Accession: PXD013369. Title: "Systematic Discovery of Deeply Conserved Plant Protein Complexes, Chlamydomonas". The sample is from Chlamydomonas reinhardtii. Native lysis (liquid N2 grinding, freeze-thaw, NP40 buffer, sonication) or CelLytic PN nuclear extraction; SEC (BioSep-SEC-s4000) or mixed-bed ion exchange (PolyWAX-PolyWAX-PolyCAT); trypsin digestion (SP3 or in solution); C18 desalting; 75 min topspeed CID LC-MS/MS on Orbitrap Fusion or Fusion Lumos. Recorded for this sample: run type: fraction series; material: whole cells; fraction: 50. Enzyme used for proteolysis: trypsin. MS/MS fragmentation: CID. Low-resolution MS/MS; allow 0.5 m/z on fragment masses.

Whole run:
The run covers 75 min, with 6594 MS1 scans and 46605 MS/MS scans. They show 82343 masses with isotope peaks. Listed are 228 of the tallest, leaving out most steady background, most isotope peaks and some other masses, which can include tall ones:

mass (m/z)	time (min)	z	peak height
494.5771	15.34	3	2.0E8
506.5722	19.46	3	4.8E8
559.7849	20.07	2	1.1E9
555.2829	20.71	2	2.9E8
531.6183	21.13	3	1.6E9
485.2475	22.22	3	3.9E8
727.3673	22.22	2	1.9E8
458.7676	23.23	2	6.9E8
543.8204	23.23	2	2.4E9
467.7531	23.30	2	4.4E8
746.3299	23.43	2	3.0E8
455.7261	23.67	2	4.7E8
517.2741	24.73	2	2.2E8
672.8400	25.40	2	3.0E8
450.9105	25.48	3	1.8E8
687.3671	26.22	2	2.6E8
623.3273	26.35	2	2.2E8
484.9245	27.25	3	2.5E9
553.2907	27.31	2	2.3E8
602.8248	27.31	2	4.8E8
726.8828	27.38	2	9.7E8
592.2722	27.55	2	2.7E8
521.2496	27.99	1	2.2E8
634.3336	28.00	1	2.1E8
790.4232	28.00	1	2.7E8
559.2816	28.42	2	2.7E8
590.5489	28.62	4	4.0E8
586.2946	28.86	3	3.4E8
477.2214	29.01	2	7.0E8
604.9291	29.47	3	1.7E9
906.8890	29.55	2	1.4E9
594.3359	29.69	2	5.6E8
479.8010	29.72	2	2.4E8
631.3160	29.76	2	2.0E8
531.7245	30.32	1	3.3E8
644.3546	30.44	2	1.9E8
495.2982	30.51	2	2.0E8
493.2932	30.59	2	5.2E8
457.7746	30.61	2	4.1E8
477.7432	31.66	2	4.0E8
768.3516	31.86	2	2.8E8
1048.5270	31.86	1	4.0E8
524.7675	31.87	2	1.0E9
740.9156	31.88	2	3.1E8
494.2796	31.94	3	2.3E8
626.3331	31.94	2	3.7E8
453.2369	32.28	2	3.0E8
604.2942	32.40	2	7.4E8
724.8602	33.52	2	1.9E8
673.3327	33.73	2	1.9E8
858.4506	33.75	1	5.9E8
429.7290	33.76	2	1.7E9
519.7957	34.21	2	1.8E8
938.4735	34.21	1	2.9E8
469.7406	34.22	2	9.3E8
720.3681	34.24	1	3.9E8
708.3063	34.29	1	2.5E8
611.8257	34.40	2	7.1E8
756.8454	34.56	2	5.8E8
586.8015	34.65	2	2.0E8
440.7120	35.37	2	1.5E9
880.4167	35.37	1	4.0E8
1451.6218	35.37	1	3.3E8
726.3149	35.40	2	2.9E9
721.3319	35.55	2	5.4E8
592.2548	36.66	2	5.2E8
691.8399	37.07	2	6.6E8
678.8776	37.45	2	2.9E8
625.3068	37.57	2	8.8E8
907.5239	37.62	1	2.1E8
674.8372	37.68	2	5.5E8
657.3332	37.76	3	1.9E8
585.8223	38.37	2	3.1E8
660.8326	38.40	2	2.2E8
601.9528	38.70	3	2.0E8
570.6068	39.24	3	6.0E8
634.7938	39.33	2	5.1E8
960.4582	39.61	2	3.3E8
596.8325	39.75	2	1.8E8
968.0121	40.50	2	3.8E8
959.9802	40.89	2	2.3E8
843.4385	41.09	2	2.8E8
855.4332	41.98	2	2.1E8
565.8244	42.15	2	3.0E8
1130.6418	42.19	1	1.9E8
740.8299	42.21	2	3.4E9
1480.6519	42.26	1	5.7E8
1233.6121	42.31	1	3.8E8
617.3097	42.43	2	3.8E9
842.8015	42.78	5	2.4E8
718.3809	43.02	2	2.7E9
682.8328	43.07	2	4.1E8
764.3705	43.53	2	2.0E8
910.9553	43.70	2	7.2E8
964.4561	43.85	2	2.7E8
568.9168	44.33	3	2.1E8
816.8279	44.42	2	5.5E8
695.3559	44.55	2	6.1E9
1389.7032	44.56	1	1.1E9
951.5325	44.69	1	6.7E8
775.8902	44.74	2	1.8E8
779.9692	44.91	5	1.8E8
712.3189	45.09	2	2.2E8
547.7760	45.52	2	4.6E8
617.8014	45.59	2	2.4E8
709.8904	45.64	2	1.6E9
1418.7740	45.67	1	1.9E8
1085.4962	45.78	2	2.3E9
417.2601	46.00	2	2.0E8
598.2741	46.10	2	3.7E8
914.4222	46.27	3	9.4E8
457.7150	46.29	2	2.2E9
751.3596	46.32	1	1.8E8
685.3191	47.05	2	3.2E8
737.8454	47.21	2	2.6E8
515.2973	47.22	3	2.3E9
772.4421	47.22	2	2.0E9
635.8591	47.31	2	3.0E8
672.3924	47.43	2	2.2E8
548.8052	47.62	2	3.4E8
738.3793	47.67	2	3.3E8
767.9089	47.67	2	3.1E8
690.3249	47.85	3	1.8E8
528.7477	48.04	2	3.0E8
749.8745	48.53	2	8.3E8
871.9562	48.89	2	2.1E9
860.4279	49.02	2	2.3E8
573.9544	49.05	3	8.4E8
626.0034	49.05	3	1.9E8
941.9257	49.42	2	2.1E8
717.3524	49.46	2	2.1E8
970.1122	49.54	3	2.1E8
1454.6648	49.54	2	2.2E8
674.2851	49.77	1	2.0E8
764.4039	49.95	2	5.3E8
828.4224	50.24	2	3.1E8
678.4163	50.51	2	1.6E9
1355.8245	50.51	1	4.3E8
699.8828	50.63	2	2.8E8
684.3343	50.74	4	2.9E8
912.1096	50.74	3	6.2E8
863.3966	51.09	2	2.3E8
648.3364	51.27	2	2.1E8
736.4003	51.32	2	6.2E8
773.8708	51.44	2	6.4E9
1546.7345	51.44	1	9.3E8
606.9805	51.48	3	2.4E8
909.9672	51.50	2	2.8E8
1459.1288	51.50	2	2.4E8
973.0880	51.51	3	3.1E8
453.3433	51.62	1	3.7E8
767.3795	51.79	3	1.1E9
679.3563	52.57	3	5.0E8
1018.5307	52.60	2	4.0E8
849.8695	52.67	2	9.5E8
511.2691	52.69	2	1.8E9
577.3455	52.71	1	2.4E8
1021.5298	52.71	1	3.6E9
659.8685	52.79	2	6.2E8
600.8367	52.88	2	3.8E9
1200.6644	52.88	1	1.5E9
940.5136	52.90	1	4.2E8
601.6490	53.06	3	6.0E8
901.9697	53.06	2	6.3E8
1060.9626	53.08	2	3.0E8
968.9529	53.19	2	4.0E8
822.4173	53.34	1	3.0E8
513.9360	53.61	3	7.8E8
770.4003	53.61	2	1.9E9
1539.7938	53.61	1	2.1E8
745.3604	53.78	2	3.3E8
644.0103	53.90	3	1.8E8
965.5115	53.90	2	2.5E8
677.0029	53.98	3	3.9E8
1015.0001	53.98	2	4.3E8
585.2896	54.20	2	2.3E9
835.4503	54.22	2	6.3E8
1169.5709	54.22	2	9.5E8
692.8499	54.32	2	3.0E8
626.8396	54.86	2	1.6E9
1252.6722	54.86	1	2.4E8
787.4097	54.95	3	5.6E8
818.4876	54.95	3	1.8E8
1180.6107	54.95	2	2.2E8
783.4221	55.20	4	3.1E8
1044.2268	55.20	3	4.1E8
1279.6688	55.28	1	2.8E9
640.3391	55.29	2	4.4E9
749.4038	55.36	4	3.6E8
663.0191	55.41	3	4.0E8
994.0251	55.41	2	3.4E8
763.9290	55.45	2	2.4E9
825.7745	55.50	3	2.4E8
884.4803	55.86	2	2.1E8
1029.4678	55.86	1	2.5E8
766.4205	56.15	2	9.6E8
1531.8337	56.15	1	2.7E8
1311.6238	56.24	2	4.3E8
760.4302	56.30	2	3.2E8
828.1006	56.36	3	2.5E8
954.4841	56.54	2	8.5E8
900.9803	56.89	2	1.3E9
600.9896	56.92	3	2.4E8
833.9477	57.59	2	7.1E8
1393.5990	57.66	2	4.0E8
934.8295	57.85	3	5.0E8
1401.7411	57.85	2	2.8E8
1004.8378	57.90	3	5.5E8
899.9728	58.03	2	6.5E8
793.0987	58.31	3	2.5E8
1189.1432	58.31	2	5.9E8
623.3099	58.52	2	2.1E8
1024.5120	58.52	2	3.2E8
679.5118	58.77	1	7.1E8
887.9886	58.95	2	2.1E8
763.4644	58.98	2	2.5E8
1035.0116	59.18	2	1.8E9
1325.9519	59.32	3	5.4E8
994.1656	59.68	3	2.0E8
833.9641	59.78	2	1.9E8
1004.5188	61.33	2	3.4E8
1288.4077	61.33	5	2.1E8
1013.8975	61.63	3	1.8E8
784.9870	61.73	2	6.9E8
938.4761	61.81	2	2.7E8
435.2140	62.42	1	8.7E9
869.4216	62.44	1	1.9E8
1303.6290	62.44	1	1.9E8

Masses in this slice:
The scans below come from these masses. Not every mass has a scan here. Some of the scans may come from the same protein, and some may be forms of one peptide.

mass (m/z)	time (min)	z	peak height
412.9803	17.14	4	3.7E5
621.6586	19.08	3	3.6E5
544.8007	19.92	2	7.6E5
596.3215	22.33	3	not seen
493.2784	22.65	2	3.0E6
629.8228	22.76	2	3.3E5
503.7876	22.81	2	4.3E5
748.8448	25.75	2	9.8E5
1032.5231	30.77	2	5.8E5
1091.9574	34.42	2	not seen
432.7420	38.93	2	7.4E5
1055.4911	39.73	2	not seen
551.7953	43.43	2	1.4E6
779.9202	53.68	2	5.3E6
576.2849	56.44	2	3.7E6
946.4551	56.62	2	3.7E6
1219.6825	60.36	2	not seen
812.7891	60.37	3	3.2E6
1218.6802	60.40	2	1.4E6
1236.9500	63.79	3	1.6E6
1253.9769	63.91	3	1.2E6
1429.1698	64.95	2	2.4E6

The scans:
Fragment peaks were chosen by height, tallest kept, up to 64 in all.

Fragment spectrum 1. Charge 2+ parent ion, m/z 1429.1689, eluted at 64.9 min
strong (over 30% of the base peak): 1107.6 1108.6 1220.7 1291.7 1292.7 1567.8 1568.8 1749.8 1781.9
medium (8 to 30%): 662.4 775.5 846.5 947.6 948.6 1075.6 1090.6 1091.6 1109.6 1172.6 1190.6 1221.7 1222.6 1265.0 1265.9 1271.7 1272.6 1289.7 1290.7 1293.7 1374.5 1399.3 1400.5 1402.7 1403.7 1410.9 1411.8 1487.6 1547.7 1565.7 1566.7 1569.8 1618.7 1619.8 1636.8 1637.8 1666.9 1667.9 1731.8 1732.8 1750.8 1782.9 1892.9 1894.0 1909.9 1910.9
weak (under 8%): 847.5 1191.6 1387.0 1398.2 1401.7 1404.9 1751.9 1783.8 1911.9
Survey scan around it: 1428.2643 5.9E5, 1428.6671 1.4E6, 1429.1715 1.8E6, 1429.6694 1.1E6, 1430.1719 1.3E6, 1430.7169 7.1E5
Proposed sequence: VDIDGTQSMQDVFEAIC(+57.02)TALDETVAK selected as M+1
Assignment confidence: 0.90
Fragment assignments:
y6	662.4
y7 +L	775.5
y8 +A	846.5
y10 +C(+57.02)T	1107.6
y11 +I	1220.7
y12 +A	1291.7
y14 +FE	1567.8
y15 +V	1666.9
y16 +D	1781.9
b10	1075.6
b11 +D	1190.6
b12 +V	1289.7
b14 +FE	1565.7
b15 +A	1636.8
b16 +I	1749.8
y10-NH3	1090.6
y13-H2O	1402.7
b11-H2O	1172.6
b12-H2O	1271.7
b14-H2O	1547.7
b16-H2O	1731.8
y9 or b9	947.6
y17-NH3 or b17-NH3	1892.9
b17 or y17	1909.9
y8 13C	847.5
y10-NH3 13C	1091.6
y10 13C	1108.6
b11 13C	1191.6
y11 13C	1221.7
b12 13C	1290.7
y12 13C	1292.7
b14 13C	1566.7
y14 13C	1568.8
b15 13C	1637.8
y15 13C	1667.9
b16 13C	1750.8
y16 13C	1782.9

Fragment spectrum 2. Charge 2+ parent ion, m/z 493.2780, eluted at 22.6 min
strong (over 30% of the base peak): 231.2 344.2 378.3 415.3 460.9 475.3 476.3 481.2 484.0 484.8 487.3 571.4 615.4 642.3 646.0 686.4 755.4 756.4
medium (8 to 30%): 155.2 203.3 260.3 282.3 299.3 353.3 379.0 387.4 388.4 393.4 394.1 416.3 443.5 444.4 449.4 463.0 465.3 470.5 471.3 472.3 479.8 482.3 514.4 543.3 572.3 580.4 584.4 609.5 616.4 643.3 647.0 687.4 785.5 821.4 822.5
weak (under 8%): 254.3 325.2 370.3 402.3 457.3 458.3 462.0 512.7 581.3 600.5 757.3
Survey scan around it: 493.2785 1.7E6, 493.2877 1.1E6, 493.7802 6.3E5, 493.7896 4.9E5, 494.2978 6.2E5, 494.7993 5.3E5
Proposed sequence: VMIAGAPAAGK
Assignment confidence: 0.99
Fragment assignments:
y6	514.4
y7 +G	571.4
y8 +A	642.3
y9 +I	755.4
y9²⁺	378.3
b2 +VM	231.2
b3 +I	344.2
b4 +A	415.3
b6 +GA	543.3
b10-H2O	821.4
a4	387.4
precursor-H2O²⁺	484.0
b4 13C	416.3
y7 13C	572.3
y8 13C	643.3
y9 13C	756.4
b10-H2O 13C	822.5

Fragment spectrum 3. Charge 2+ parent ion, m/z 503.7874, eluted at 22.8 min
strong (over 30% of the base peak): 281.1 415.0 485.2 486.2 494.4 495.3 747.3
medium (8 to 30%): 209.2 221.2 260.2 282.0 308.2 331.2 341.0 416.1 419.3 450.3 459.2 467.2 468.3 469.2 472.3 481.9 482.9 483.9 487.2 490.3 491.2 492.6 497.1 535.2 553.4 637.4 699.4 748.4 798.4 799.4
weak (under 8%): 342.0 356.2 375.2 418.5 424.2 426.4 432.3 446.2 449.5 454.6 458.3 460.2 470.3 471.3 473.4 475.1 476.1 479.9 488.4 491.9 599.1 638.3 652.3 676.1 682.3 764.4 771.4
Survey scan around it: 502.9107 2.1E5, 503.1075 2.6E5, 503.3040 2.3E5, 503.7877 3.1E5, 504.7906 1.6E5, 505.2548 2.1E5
Proposed sequence: AHVQVPDLK
Assignment confidence: 0.99
Fragment assignments:
y2 +LK	260.2
y3 +D	375.2
y4 +P	472.3
y6 +QV	699.4
y7 +V	798.4
y8²⁺ +H	468.3
b2 +AH	209.2
b3 +V	308.2
b5 +QV	535.2
b7 +PD	747.3
y6-NH3	682.3
precursor-H2O²⁺	494.4
b7 13C	748.4
y7 13C	799.4

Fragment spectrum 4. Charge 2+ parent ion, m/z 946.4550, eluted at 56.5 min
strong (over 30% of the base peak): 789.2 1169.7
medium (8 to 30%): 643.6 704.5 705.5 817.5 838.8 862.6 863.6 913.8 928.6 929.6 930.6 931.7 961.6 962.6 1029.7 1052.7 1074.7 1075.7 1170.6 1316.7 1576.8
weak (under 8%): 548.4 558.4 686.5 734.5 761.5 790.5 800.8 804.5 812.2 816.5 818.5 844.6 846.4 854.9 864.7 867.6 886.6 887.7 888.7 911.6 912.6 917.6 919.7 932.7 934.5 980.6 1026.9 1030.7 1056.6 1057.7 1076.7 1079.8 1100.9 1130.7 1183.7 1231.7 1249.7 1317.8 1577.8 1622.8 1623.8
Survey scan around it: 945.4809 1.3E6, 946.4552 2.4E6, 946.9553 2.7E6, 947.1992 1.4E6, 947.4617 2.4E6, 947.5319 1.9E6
Proposed sequence: ESVPYFPWNEPWNKV
Assignment confidence: 0.80
Other candidates: another sequence or form [0.20]
Fragment assignments:
y5	643.6
y7 +NE	886.6
y9 +PW	1169.7
y10 +F	1316.7
y12 +PY	1576.8
y12²⁺	789.2
y13²⁺ +V	838.8
b10	1249.7
b5-H2O	558.4
b6-H2O	705.5
b10-H2O	1231.7
a5	548.4
y9 13C	1170.6
y10 13C	1317.8
y12 13C	1577.8

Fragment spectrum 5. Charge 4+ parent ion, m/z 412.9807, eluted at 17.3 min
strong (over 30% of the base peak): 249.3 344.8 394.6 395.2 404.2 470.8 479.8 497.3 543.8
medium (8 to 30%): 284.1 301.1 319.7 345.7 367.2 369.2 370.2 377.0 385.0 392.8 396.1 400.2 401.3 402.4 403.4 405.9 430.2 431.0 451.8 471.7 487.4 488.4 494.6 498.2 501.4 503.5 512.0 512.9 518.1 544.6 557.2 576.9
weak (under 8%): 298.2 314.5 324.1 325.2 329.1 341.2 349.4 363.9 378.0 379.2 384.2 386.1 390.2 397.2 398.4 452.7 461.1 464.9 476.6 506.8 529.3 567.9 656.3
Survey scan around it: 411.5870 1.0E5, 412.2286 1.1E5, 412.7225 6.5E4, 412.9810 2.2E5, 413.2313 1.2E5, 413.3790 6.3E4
Proposed sequence: PAEAKPSALSAEPPRK
Assignment confidence: 0.99
Fragment assignments:
y3 +PRK	400.2
b3 +PAE	298.2
b4 +A	369.2
b8²⁺	377.0
b5²⁺ or y4²⁺	249.3
y4 or b5	497.3
b12²⁺ or y11²⁺	576.9

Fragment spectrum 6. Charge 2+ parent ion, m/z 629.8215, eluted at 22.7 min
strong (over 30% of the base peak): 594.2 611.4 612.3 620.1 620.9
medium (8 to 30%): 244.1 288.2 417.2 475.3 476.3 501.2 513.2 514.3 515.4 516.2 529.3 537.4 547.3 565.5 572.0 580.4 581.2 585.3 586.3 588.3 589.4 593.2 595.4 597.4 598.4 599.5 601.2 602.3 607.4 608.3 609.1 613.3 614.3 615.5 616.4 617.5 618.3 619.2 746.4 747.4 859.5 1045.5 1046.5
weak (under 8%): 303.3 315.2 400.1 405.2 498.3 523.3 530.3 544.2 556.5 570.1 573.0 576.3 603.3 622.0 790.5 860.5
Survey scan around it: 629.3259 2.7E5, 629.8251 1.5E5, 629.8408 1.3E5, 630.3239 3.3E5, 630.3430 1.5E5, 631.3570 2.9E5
Proposed sequence: NVGELQAAASGGGK
Assignment confidence: 0.99
Fragment assignments:
y5	405.2
y7 +AA	547.3
y8 +A	618.3
y9 +Q	746.4
y10 +L	859.5
y12 +GE	1045.5
y12²⁺	523.3
b4	400.1
b5 +L	513.2
y3-NH3	244.1
precursor-H2O²⁺	620.9
y8 13C	619.2
y9 13C	747.4
y10 13C	860.5
y12 13C	1046.5

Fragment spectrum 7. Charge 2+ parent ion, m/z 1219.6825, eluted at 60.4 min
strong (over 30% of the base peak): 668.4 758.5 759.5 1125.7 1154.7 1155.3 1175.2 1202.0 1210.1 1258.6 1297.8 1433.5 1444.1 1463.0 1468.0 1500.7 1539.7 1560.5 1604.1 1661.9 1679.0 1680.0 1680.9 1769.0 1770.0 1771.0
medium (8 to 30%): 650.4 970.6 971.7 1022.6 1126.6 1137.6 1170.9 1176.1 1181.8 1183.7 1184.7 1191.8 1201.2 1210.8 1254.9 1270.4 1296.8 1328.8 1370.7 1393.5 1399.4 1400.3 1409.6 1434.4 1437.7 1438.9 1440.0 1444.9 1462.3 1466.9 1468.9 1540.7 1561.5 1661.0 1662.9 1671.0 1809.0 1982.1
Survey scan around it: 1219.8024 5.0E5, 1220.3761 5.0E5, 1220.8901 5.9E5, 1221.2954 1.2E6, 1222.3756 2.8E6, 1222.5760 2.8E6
Proposed sequence: EGIRPDVFLLINVPDELLVER selected as M+2
Assignment confidence: 0.80
Other candidates: another sequence or form [0.20]
Fragment assignments:
y6	758.5
y8 +PD	970.6
y10 +NV	1183.7
y11 +I	1296.8
y12 +L	1409.6
y15 +VFL	1769.0
y19²⁺	1125.7
b6	668.4
b13	1466.9
b15 +PD	1679.0
b6-H2O	650.4
b15-H2O	1661.0
precursor-H2O²⁺	1210.1
y6 13C	759.5
y10 13C	1184.7

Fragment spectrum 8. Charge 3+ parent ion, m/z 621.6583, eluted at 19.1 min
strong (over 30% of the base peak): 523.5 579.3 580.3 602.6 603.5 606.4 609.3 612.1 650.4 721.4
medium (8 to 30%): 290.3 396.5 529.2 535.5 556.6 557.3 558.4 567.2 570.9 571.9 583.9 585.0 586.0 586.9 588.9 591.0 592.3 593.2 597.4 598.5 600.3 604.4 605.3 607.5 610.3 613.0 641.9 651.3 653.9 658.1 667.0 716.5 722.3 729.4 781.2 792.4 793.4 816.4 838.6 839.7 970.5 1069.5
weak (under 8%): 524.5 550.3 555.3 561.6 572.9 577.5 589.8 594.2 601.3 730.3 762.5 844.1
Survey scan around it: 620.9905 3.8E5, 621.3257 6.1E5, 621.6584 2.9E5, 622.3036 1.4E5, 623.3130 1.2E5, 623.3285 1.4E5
Proposed sequence: GKDEVEASPGVAAAPHAVR selected as M+2
Assignment confidence: 0.99
Fragment assignments:
y5	579.3
y5²⁺	290.3
y6 +A	650.4
y7 +A	721.4
y8 +A	792.4
y11²⁺ +PGV	523.5
y12²⁺ +S	567.2
y13²⁺ +A	602.6
y14²⁺ +E	667.0
y15²⁺ +V	716.5
y16²⁺ +E	781.2
y17²⁺ +D	838.6
b5	529.2
b7 +EA	729.4
b8 +S	816.4
b10 +PG	970.5
b11 +V	1069.5
b11²⁺	535.5
b12²⁺ +A	570.9
b13²⁺ +A	606.4
b14²⁺ +A	641.9
b18²⁺	844.1
b13-H2O²⁺	597.4
y5 13C	580.3
y6 13C	651.3
y7 13C	722.3
y8 13C	793.4

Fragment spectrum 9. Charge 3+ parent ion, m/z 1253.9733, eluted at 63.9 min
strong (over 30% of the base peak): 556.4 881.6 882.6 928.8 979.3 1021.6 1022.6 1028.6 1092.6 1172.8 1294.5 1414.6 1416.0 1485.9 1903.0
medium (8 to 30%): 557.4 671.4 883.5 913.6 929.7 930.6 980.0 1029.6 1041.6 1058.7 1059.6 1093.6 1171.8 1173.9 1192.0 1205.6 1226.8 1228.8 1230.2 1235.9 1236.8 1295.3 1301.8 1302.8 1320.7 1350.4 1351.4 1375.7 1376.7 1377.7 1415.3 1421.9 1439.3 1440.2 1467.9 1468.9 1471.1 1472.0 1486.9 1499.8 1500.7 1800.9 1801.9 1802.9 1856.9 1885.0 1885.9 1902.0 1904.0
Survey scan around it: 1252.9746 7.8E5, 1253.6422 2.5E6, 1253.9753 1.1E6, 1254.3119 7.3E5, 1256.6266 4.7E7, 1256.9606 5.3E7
Proposed sequence: ALELLNYLGAIDDDGNLTPVGN(+0.98)IMSEFPLDPQLAK selected as M+2
Assignment confidence: 0.50
Other candidates: ALELLNYLGAIDDDGN(+0.98)LTPVGNIMSEFPLDPQLAK selected as M+2 [0.40]
Fragment assignments for the leading candidate:
y5	556.4
y6 +D	671.4
y8 +PL	881.6
y9 +F	1028.6
y12 +MSE	1375.7
y17	1856.9
y17²⁺	928.8
y18²⁺ +T	979.3
y23²⁺	1236.8
y24²⁺ +D	1294.5
y27²⁺ +GAI	1414.6
b10	1058.7
b11 +I	1171.8
b17	1800.9
b18 +T	1902.0
b27²⁺	1439.3
y11-H2O	1226.8
b8-NH3	913.6
b10-NH3	1041.6
b14-NH3	1499.8
b18-NH3	1885.0
y5 13C	557.4
y8 13C	882.6
y9 13C	1029.6
y12 13C	1376.7
b14-NH3 13C	1500.7
b17 13C	1801.9
b18-NH3 13C	1885.9

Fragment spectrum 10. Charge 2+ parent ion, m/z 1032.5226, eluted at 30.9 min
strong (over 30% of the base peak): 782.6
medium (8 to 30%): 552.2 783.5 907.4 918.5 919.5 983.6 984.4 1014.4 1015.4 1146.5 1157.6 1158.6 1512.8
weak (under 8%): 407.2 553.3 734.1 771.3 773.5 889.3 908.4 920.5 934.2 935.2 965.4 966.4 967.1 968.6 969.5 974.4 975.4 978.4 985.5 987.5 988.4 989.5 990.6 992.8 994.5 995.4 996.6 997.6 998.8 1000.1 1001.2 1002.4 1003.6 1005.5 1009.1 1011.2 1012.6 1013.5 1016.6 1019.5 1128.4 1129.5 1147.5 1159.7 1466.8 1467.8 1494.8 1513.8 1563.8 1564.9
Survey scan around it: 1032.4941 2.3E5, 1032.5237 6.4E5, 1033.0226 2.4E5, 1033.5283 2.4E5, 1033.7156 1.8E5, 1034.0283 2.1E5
Proposed sequence: LNDGTPPPDPAAPPATPPPNK
Assignment confidence: 0.90
Fragment assignments:
y5	552.2
y9	918.5
y10 +A	989.5
y12 +PA	1157.6
y15 +PPD	1466.8
y16 +P	1563.8
y16²⁺	782.6
b9	907.4
b12 +PAA	1146.5
b16	1512.8
b9-H2O	889.3
b10-NH3	987.5
b16-H2O	1494.8
y5 13C	553.3
b9 13C	908.4
y9 13C	919.5
y10 13C	990.6
b12 13C	1147.5
y12 13C	1158.6
y15 13C	1467.8
b16 13C	1513.8

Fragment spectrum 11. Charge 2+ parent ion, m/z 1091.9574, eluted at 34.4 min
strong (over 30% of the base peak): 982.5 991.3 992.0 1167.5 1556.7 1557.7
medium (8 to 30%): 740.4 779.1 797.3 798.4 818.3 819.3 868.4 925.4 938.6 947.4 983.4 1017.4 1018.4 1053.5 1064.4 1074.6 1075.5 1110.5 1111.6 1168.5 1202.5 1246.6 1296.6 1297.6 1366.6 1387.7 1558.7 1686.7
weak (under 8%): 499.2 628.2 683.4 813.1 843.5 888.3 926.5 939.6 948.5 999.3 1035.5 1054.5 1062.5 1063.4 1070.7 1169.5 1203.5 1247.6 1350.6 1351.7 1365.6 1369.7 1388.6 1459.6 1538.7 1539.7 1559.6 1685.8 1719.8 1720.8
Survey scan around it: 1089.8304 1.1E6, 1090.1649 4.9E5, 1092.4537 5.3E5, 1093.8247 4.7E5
Proposed sequence: SDPLEQYC(+57.02)KDEPAADEC(+57.02)R
Assignment confidence: 0.90
Fragment assignments:
y7	818.3
y8 +E	947.4
y9 +D	1062.5
y11 +C(+57.02)K	1350.6
y16²⁺	991.3
b11	1365.6
b15	1719.8
y7 13C	819.3
y8 13C	948.5
y11 13C	1351.7
b15 13C	1720.8

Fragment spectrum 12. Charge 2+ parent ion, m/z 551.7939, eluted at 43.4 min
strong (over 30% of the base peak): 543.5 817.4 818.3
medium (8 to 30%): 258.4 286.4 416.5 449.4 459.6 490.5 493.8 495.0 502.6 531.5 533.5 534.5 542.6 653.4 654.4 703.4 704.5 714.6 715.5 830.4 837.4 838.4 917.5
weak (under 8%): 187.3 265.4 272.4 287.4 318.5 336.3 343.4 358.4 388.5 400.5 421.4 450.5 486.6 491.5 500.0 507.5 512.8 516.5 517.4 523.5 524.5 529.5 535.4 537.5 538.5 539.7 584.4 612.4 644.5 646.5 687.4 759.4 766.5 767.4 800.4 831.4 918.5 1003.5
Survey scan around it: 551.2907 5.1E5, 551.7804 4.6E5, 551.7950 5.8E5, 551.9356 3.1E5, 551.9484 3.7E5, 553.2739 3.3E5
Proposed sequence: YTALYFAPR selected as M+1
Assignment confidence: 0.98
Fragment assignments:
y2 +PR	272.4
y3 +A	343.4
y4 +F	490.5
y5 +Y	653.4
y6 +L	766.5
y7 +A	837.4
b3 +YTA	336.3
b4 +L	449.4
b5 +Y	612.4
b6 +F	759.4
b7 +A	830.4
precursor-H2O²⁺	542.6
y4 13C	491.5
y5 13C	654.4
y6 13C	767.4
b7 13C	831.4
y7 13C	838.4

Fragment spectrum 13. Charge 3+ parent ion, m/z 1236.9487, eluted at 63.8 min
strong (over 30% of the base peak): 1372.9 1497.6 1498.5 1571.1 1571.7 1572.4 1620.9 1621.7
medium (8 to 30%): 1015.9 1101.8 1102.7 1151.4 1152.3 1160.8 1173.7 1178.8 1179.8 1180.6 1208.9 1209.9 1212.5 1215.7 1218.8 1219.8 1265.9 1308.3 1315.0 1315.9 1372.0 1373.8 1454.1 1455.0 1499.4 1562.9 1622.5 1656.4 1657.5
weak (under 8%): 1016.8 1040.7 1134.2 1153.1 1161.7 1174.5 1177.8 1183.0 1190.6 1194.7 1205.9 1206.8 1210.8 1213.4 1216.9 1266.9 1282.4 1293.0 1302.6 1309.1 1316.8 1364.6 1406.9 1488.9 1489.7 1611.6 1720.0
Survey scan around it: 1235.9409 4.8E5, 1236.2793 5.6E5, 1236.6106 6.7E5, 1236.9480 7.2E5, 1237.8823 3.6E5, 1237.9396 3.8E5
Proposed sequence: GLGPAAVFSYDVLDVGDTWVNTLHQYEVELQN(+0.98)R selected as M+2
Assignment confidence: 0.35
Other candidates: GLGPAAVFSYDVLDVGDTWVN(+0.98)TLHQYEVELQNR selected as M+2 [0.25]; GLGPAAVFSYDVLDVGDTWVNTLHQ(+0.98)YEVELQNR selected as M+2 [0.10]; GLGPAAVFSYDVLDVGDTWVNTLHQYEVELQ(+0.98)NR selected as M+2 [0.10]; another sequence or form [0.20]
Fragment assignments for the leading candidate:
y16²⁺	1015.9
y18²⁺ +GD	1101.8
y19²⁺ +V	1151.4
y20²⁺ +D	1208.9
y21²⁺ +L	1265.9
y22²⁺ +V	1315.0
y23²⁺ +D	1372.9
y24²⁺ +Y	1454.1
y25²⁺ +S	1497.6
y26²⁺ +F	1571.1
y27²⁺ +V	1620.9
y28²⁺ +A	1656.4
y30³⁺ +PA	1160.8
b12	1177.8
y31³⁺ or y9	1179.8

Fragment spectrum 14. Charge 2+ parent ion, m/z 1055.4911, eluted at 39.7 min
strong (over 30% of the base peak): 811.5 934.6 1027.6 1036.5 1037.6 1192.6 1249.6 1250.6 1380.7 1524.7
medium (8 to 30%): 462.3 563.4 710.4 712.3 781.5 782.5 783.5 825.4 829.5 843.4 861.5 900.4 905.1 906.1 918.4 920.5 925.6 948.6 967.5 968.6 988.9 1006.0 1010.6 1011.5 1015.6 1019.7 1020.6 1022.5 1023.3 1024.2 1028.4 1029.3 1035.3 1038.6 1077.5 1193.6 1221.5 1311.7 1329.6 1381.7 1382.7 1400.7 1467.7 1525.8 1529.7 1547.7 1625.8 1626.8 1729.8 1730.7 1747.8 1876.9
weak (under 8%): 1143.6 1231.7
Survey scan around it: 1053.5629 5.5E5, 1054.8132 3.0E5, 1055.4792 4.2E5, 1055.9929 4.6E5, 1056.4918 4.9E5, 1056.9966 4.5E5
Proposed sequence: LEGGGATGSMGPQGEAFTVESK
Assignment confidence: 0.99
Fragment assignments:
y4	462.3
y5 +T	563.4
y6 +F	710.4
y7 +A	781.5
y9 +GE	967.5
y11 +PQ	1192.6
y12 +G	1249.6
y13 +M	1380.7
y14 +S	1467.7
y15 +G	1524.7
y16 +T	1625.8
y20²⁺	934.6
b10	861.5
b11 +G	918.4
b12 +P	1015.6
b13 +Q	1143.6
b15 +GE	1329.6
b16 +A	1400.7
b17 +F	1547.7
b19 +TV	1747.8
b20 +E	1876.9
y10-H2O	1077.5
y12-H2O	1231.7
y20-H2O²⁺	925.6
b9-H2O	712.3
b10-H2O	843.4
b11-H2O	900.4
b15-H2O	1311.7
b17-H2O	1529.7
b19-H2O	1729.8
y7 13C	782.5
y9 13C	968.6
y11 13C	1193.6
y12 13C	1250.6
y13 13C	1381.7
y15 13C	1525.8
y16 13C	1626.8
b19-H2O 13C	1730.7

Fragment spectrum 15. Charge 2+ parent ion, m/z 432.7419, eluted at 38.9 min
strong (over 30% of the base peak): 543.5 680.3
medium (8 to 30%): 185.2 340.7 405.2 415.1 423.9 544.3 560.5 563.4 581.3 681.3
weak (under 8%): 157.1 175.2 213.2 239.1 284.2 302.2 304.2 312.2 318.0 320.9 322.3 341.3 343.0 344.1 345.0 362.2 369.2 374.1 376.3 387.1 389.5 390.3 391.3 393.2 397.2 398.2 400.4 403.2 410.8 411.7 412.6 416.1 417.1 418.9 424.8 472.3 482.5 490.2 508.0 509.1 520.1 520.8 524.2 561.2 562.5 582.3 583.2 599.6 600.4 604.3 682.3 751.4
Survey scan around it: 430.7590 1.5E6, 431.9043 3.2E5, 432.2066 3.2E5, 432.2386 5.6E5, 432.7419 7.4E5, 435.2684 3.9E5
Proposed sequence: LAVGMAFR
Assignment confidence: 0.99
Fragment assignments:
y1 +R	175.2
y2 +F	322.3
y3 +A	393.2
y4 +M	524.2
y5 +G	581.3
y6 +V	680.3
y6²⁺	340.7
y7 +A	751.4
b2 +LA	185.2
b3 +V	284.2
b4 +G	341.3
b5 +M	472.3
b6 +A	543.5
precursor-H2O²⁺	423.9
b6 13C	544.3
y5 13C	582.3
y6 13C	681.3

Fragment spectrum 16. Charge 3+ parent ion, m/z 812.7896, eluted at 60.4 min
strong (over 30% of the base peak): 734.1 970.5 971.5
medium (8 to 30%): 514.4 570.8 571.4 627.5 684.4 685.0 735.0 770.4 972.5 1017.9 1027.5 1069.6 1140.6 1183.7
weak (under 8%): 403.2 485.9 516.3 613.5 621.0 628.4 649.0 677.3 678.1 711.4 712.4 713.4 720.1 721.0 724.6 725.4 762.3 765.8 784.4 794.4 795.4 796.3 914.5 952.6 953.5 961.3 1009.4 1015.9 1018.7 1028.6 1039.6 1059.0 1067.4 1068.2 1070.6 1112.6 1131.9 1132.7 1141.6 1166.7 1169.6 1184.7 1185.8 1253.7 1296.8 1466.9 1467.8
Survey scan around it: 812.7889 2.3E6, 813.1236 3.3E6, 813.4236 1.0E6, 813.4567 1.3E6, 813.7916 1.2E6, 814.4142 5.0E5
Proposed sequence: EGIRPDVFLLINVPDELLVER
Assignment confidence: 0.99
Fragment assignments:
y3 +VER	403.2
y4 +L	516.3
y8	970.5
y9 +V	1069.6
y10 +N	1183.7
y11 +I	1296.8
y11²⁺	649.0
b8	914.5
b9 +L	1027.5
b9²⁺	514.4
b10 +L	1140.6
b10²⁺	570.8
b11 +I	1253.7
b11²⁺	627.5
b12²⁺ +N	684.4
b13 +V	1466.9
b13²⁺	734.1
b18²⁺	1017.9
y8 13C	971.5
b9 13C	1028.6
y9 13C	1070.6
b10 13C	1141.6
y10 13C	1184.7
b13 13C	1467.8

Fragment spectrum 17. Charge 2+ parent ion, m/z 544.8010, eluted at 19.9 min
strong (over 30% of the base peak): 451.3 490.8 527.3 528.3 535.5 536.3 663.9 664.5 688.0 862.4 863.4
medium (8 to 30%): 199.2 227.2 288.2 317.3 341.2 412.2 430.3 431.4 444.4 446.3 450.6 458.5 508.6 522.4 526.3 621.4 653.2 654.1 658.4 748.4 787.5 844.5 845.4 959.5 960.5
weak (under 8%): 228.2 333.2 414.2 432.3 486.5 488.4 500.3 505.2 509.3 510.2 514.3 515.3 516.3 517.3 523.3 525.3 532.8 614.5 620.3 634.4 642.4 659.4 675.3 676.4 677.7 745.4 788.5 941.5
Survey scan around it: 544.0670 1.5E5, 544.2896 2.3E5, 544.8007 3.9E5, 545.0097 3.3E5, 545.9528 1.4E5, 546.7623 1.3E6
Proposed sequence: IINNSDVSVK
Assignment confidence: 0.85
Other candidates: another sequence or form [0.15]
Fragment assignments:
y3 +SVK	333.2
y6 +SDV	634.4
y7 +N	748.4
y8 +N	862.4
y9²⁺ +I	488.4
b2 +II	227.2
b3 +N	341.2
y4-H2O	414.2
y8-H2O	844.5
y8-NH3	845.4
b5-NH3	525.3
a2	199.2
a5	514.3
precursor-H2O²⁺	535.5
y8 13C	863.4

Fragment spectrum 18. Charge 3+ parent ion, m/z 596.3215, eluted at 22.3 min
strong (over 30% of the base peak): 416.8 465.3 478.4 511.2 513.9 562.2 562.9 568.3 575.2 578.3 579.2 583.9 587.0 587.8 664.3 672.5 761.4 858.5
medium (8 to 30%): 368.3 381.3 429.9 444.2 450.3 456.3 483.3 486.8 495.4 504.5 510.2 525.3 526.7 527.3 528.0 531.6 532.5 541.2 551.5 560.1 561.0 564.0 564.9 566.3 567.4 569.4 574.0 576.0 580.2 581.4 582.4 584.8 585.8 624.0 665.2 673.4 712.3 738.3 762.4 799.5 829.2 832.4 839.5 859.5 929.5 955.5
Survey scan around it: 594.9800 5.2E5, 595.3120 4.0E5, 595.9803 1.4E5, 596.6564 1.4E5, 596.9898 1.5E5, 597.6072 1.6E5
Proposed sequence: GKEEPPPPPPPPPPPTR
Assignment confidence: 0.99
Fragment assignments:
y5	567.4
y6 +P	664.3
y7 +P	761.4
y8 +P	858.5
y8²⁺	429.9
y9 +P	955.5
y9²⁺	478.4
y10²⁺ +P	526.7
y11²⁺ +P	575.2
y12²⁺ +P	624.0
y13²⁺ +P	672.5
b4	444.2
b5 +P	541.2
b7²⁺ +PP	368.3
b8 +P	832.4
b8²⁺	416.8
b9 +P	929.5
b9²⁺	465.3
b10²⁺ +P	513.9
b11²⁺ +P	562.2
y6 13C	665.2
y7 13C	762.4
y8 13C	859.5

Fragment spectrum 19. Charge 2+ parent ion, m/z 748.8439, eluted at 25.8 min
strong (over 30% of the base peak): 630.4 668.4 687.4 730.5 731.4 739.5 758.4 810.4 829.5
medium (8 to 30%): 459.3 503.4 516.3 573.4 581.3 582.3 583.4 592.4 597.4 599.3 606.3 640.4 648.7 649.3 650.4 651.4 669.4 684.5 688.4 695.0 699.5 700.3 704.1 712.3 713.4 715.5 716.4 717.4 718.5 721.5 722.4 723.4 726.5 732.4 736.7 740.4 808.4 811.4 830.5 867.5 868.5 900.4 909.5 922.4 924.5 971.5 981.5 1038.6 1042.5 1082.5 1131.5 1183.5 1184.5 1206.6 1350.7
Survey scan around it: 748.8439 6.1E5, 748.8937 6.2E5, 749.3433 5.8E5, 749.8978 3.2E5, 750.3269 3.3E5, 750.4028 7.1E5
Proposed sequence: EALTC(+57.02)NGTFGNNAK
Assignment confidence: 0.99
Fragment assignments:
y5	503.4
y6 +F	650.4
y8 +GT	808.4
y9 +N	922.4
y10 +C(+57.02)	1082.5
y11 +T	1183.5
y11²⁺	592.4
y13²⁺ +AL	684.5
b13	1350.7
b8-H2O	829.5
precursor-H2O²⁺	739.5
y6 13C	651.4
b8-H2O 13C	830.5
y11 13C	1184.5

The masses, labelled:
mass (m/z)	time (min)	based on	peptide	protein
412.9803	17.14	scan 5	PAEAKPSALSAEPPRK	Uncharacterized protein (A8HRZ4)
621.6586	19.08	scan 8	GKDEVEASPGVAAAPHAVR selected as M+2	Uncharacterized protein (A0A2K3E6E5)
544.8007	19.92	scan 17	IINNSDVSVK	Uncharacterized protein (A0A2K3E6E5)
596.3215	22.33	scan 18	GKEEPPPPPPPPPPPTR	Uncharacterized protein (A0A2K3E6E5)
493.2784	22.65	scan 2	VMIAGAPAAGK	adenylate kinase (A8JDN2)
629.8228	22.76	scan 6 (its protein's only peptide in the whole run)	NVGELQAAASGGGK	Inositol polyphosphate-related phosphatase domain-containing protein (A0A2K3D4R5) (rests on one peptide)
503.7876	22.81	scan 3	AHVQVPDLK	Uncharacterized protein (A0A2K3E6E5)
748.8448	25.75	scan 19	EALTC(+57.02)NGTFGNNAK	Uncharacterized protein (A0A2K3E6E5)
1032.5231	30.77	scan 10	LNDGTPPPDPAAPPATPPPNK	Uncharacterized protein (A0A2K3E6E5)
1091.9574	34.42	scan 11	SDPLEQYC(+57.02)KDEPAADEC(+57.02)R	adenylate kinase (A8JDN2)
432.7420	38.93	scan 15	LAVGMAFR	Uncharacterized protein (A0A2K3E6E5)
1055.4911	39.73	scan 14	LEGGGATGSMGPQGEAFTVESK	Uncharacterized protein (A0A2K3E6E5)
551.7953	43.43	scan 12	YTALYFAPR selected as M+1	Uncharacterized protein (A0A2K3E6E5)
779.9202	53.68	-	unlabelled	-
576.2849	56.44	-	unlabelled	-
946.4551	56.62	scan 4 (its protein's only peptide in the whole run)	ESVPYFPWNEPWNKV (uncertain)	Chlorophyll a-b binding protein, chloroplastic (A8IKC8), if the peptide is right (rests on one peptide)
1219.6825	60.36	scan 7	EGIRPDVFLLINVPDELLVER selected as M+2 (uncertain)	adenylate kinase (A8JDN2), if the peptide is right
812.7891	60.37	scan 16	EGIRPDVFLLINVPDELLVER	adenylate kinase (A8JDN2)
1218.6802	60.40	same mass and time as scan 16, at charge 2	EGIRPDVFLLINVPDELLVER	adenylate kinase (A8JDN2)
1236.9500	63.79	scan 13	GLGPAAVFSYDVLDVGDTWVNTLHQYEVELQN(+0.98)R selected as M+2 (only a guess)	Uncharacterized protein (A0A2K3E6E5), if the peptide is right
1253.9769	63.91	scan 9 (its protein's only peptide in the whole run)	ALELLNYLGAIDDDGNLTPVGN(+0.98)IMSEFPLDPQLAK selected as M+2 (uncertain)	RNA helicase (A0A2K3DXU4) (rests on one peptide)
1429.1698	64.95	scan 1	VDIDGTQSMQDVFEAIC(+57.02)TALDETVAK selected as M+1	adenylate kinase (A8JDN2)

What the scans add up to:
- Scans 1, 2, 11 and 16: 4 peptides of adenylate kinase (CHLRE_12g494850v5, A8JDN2). These scans cover residues 37-47, 134-154 and 217-260 of its 264 residues. Scan 7 may belong here too.
- Scans 3, 8, 10, 12, 14, 15, 17, 18 and 19: 9 peptides of Uncharacterized protein (CHLRE_01g025400v5, A0A2K3E6E5). These scans cover residues 315-324, 998-1011, 1745-1753, 2404-2411, 2490-2506, 2761-2781, 3230-3248, 3297-3305 and 3397-3418 of its 4929 residues. Scan 13 may belong here too.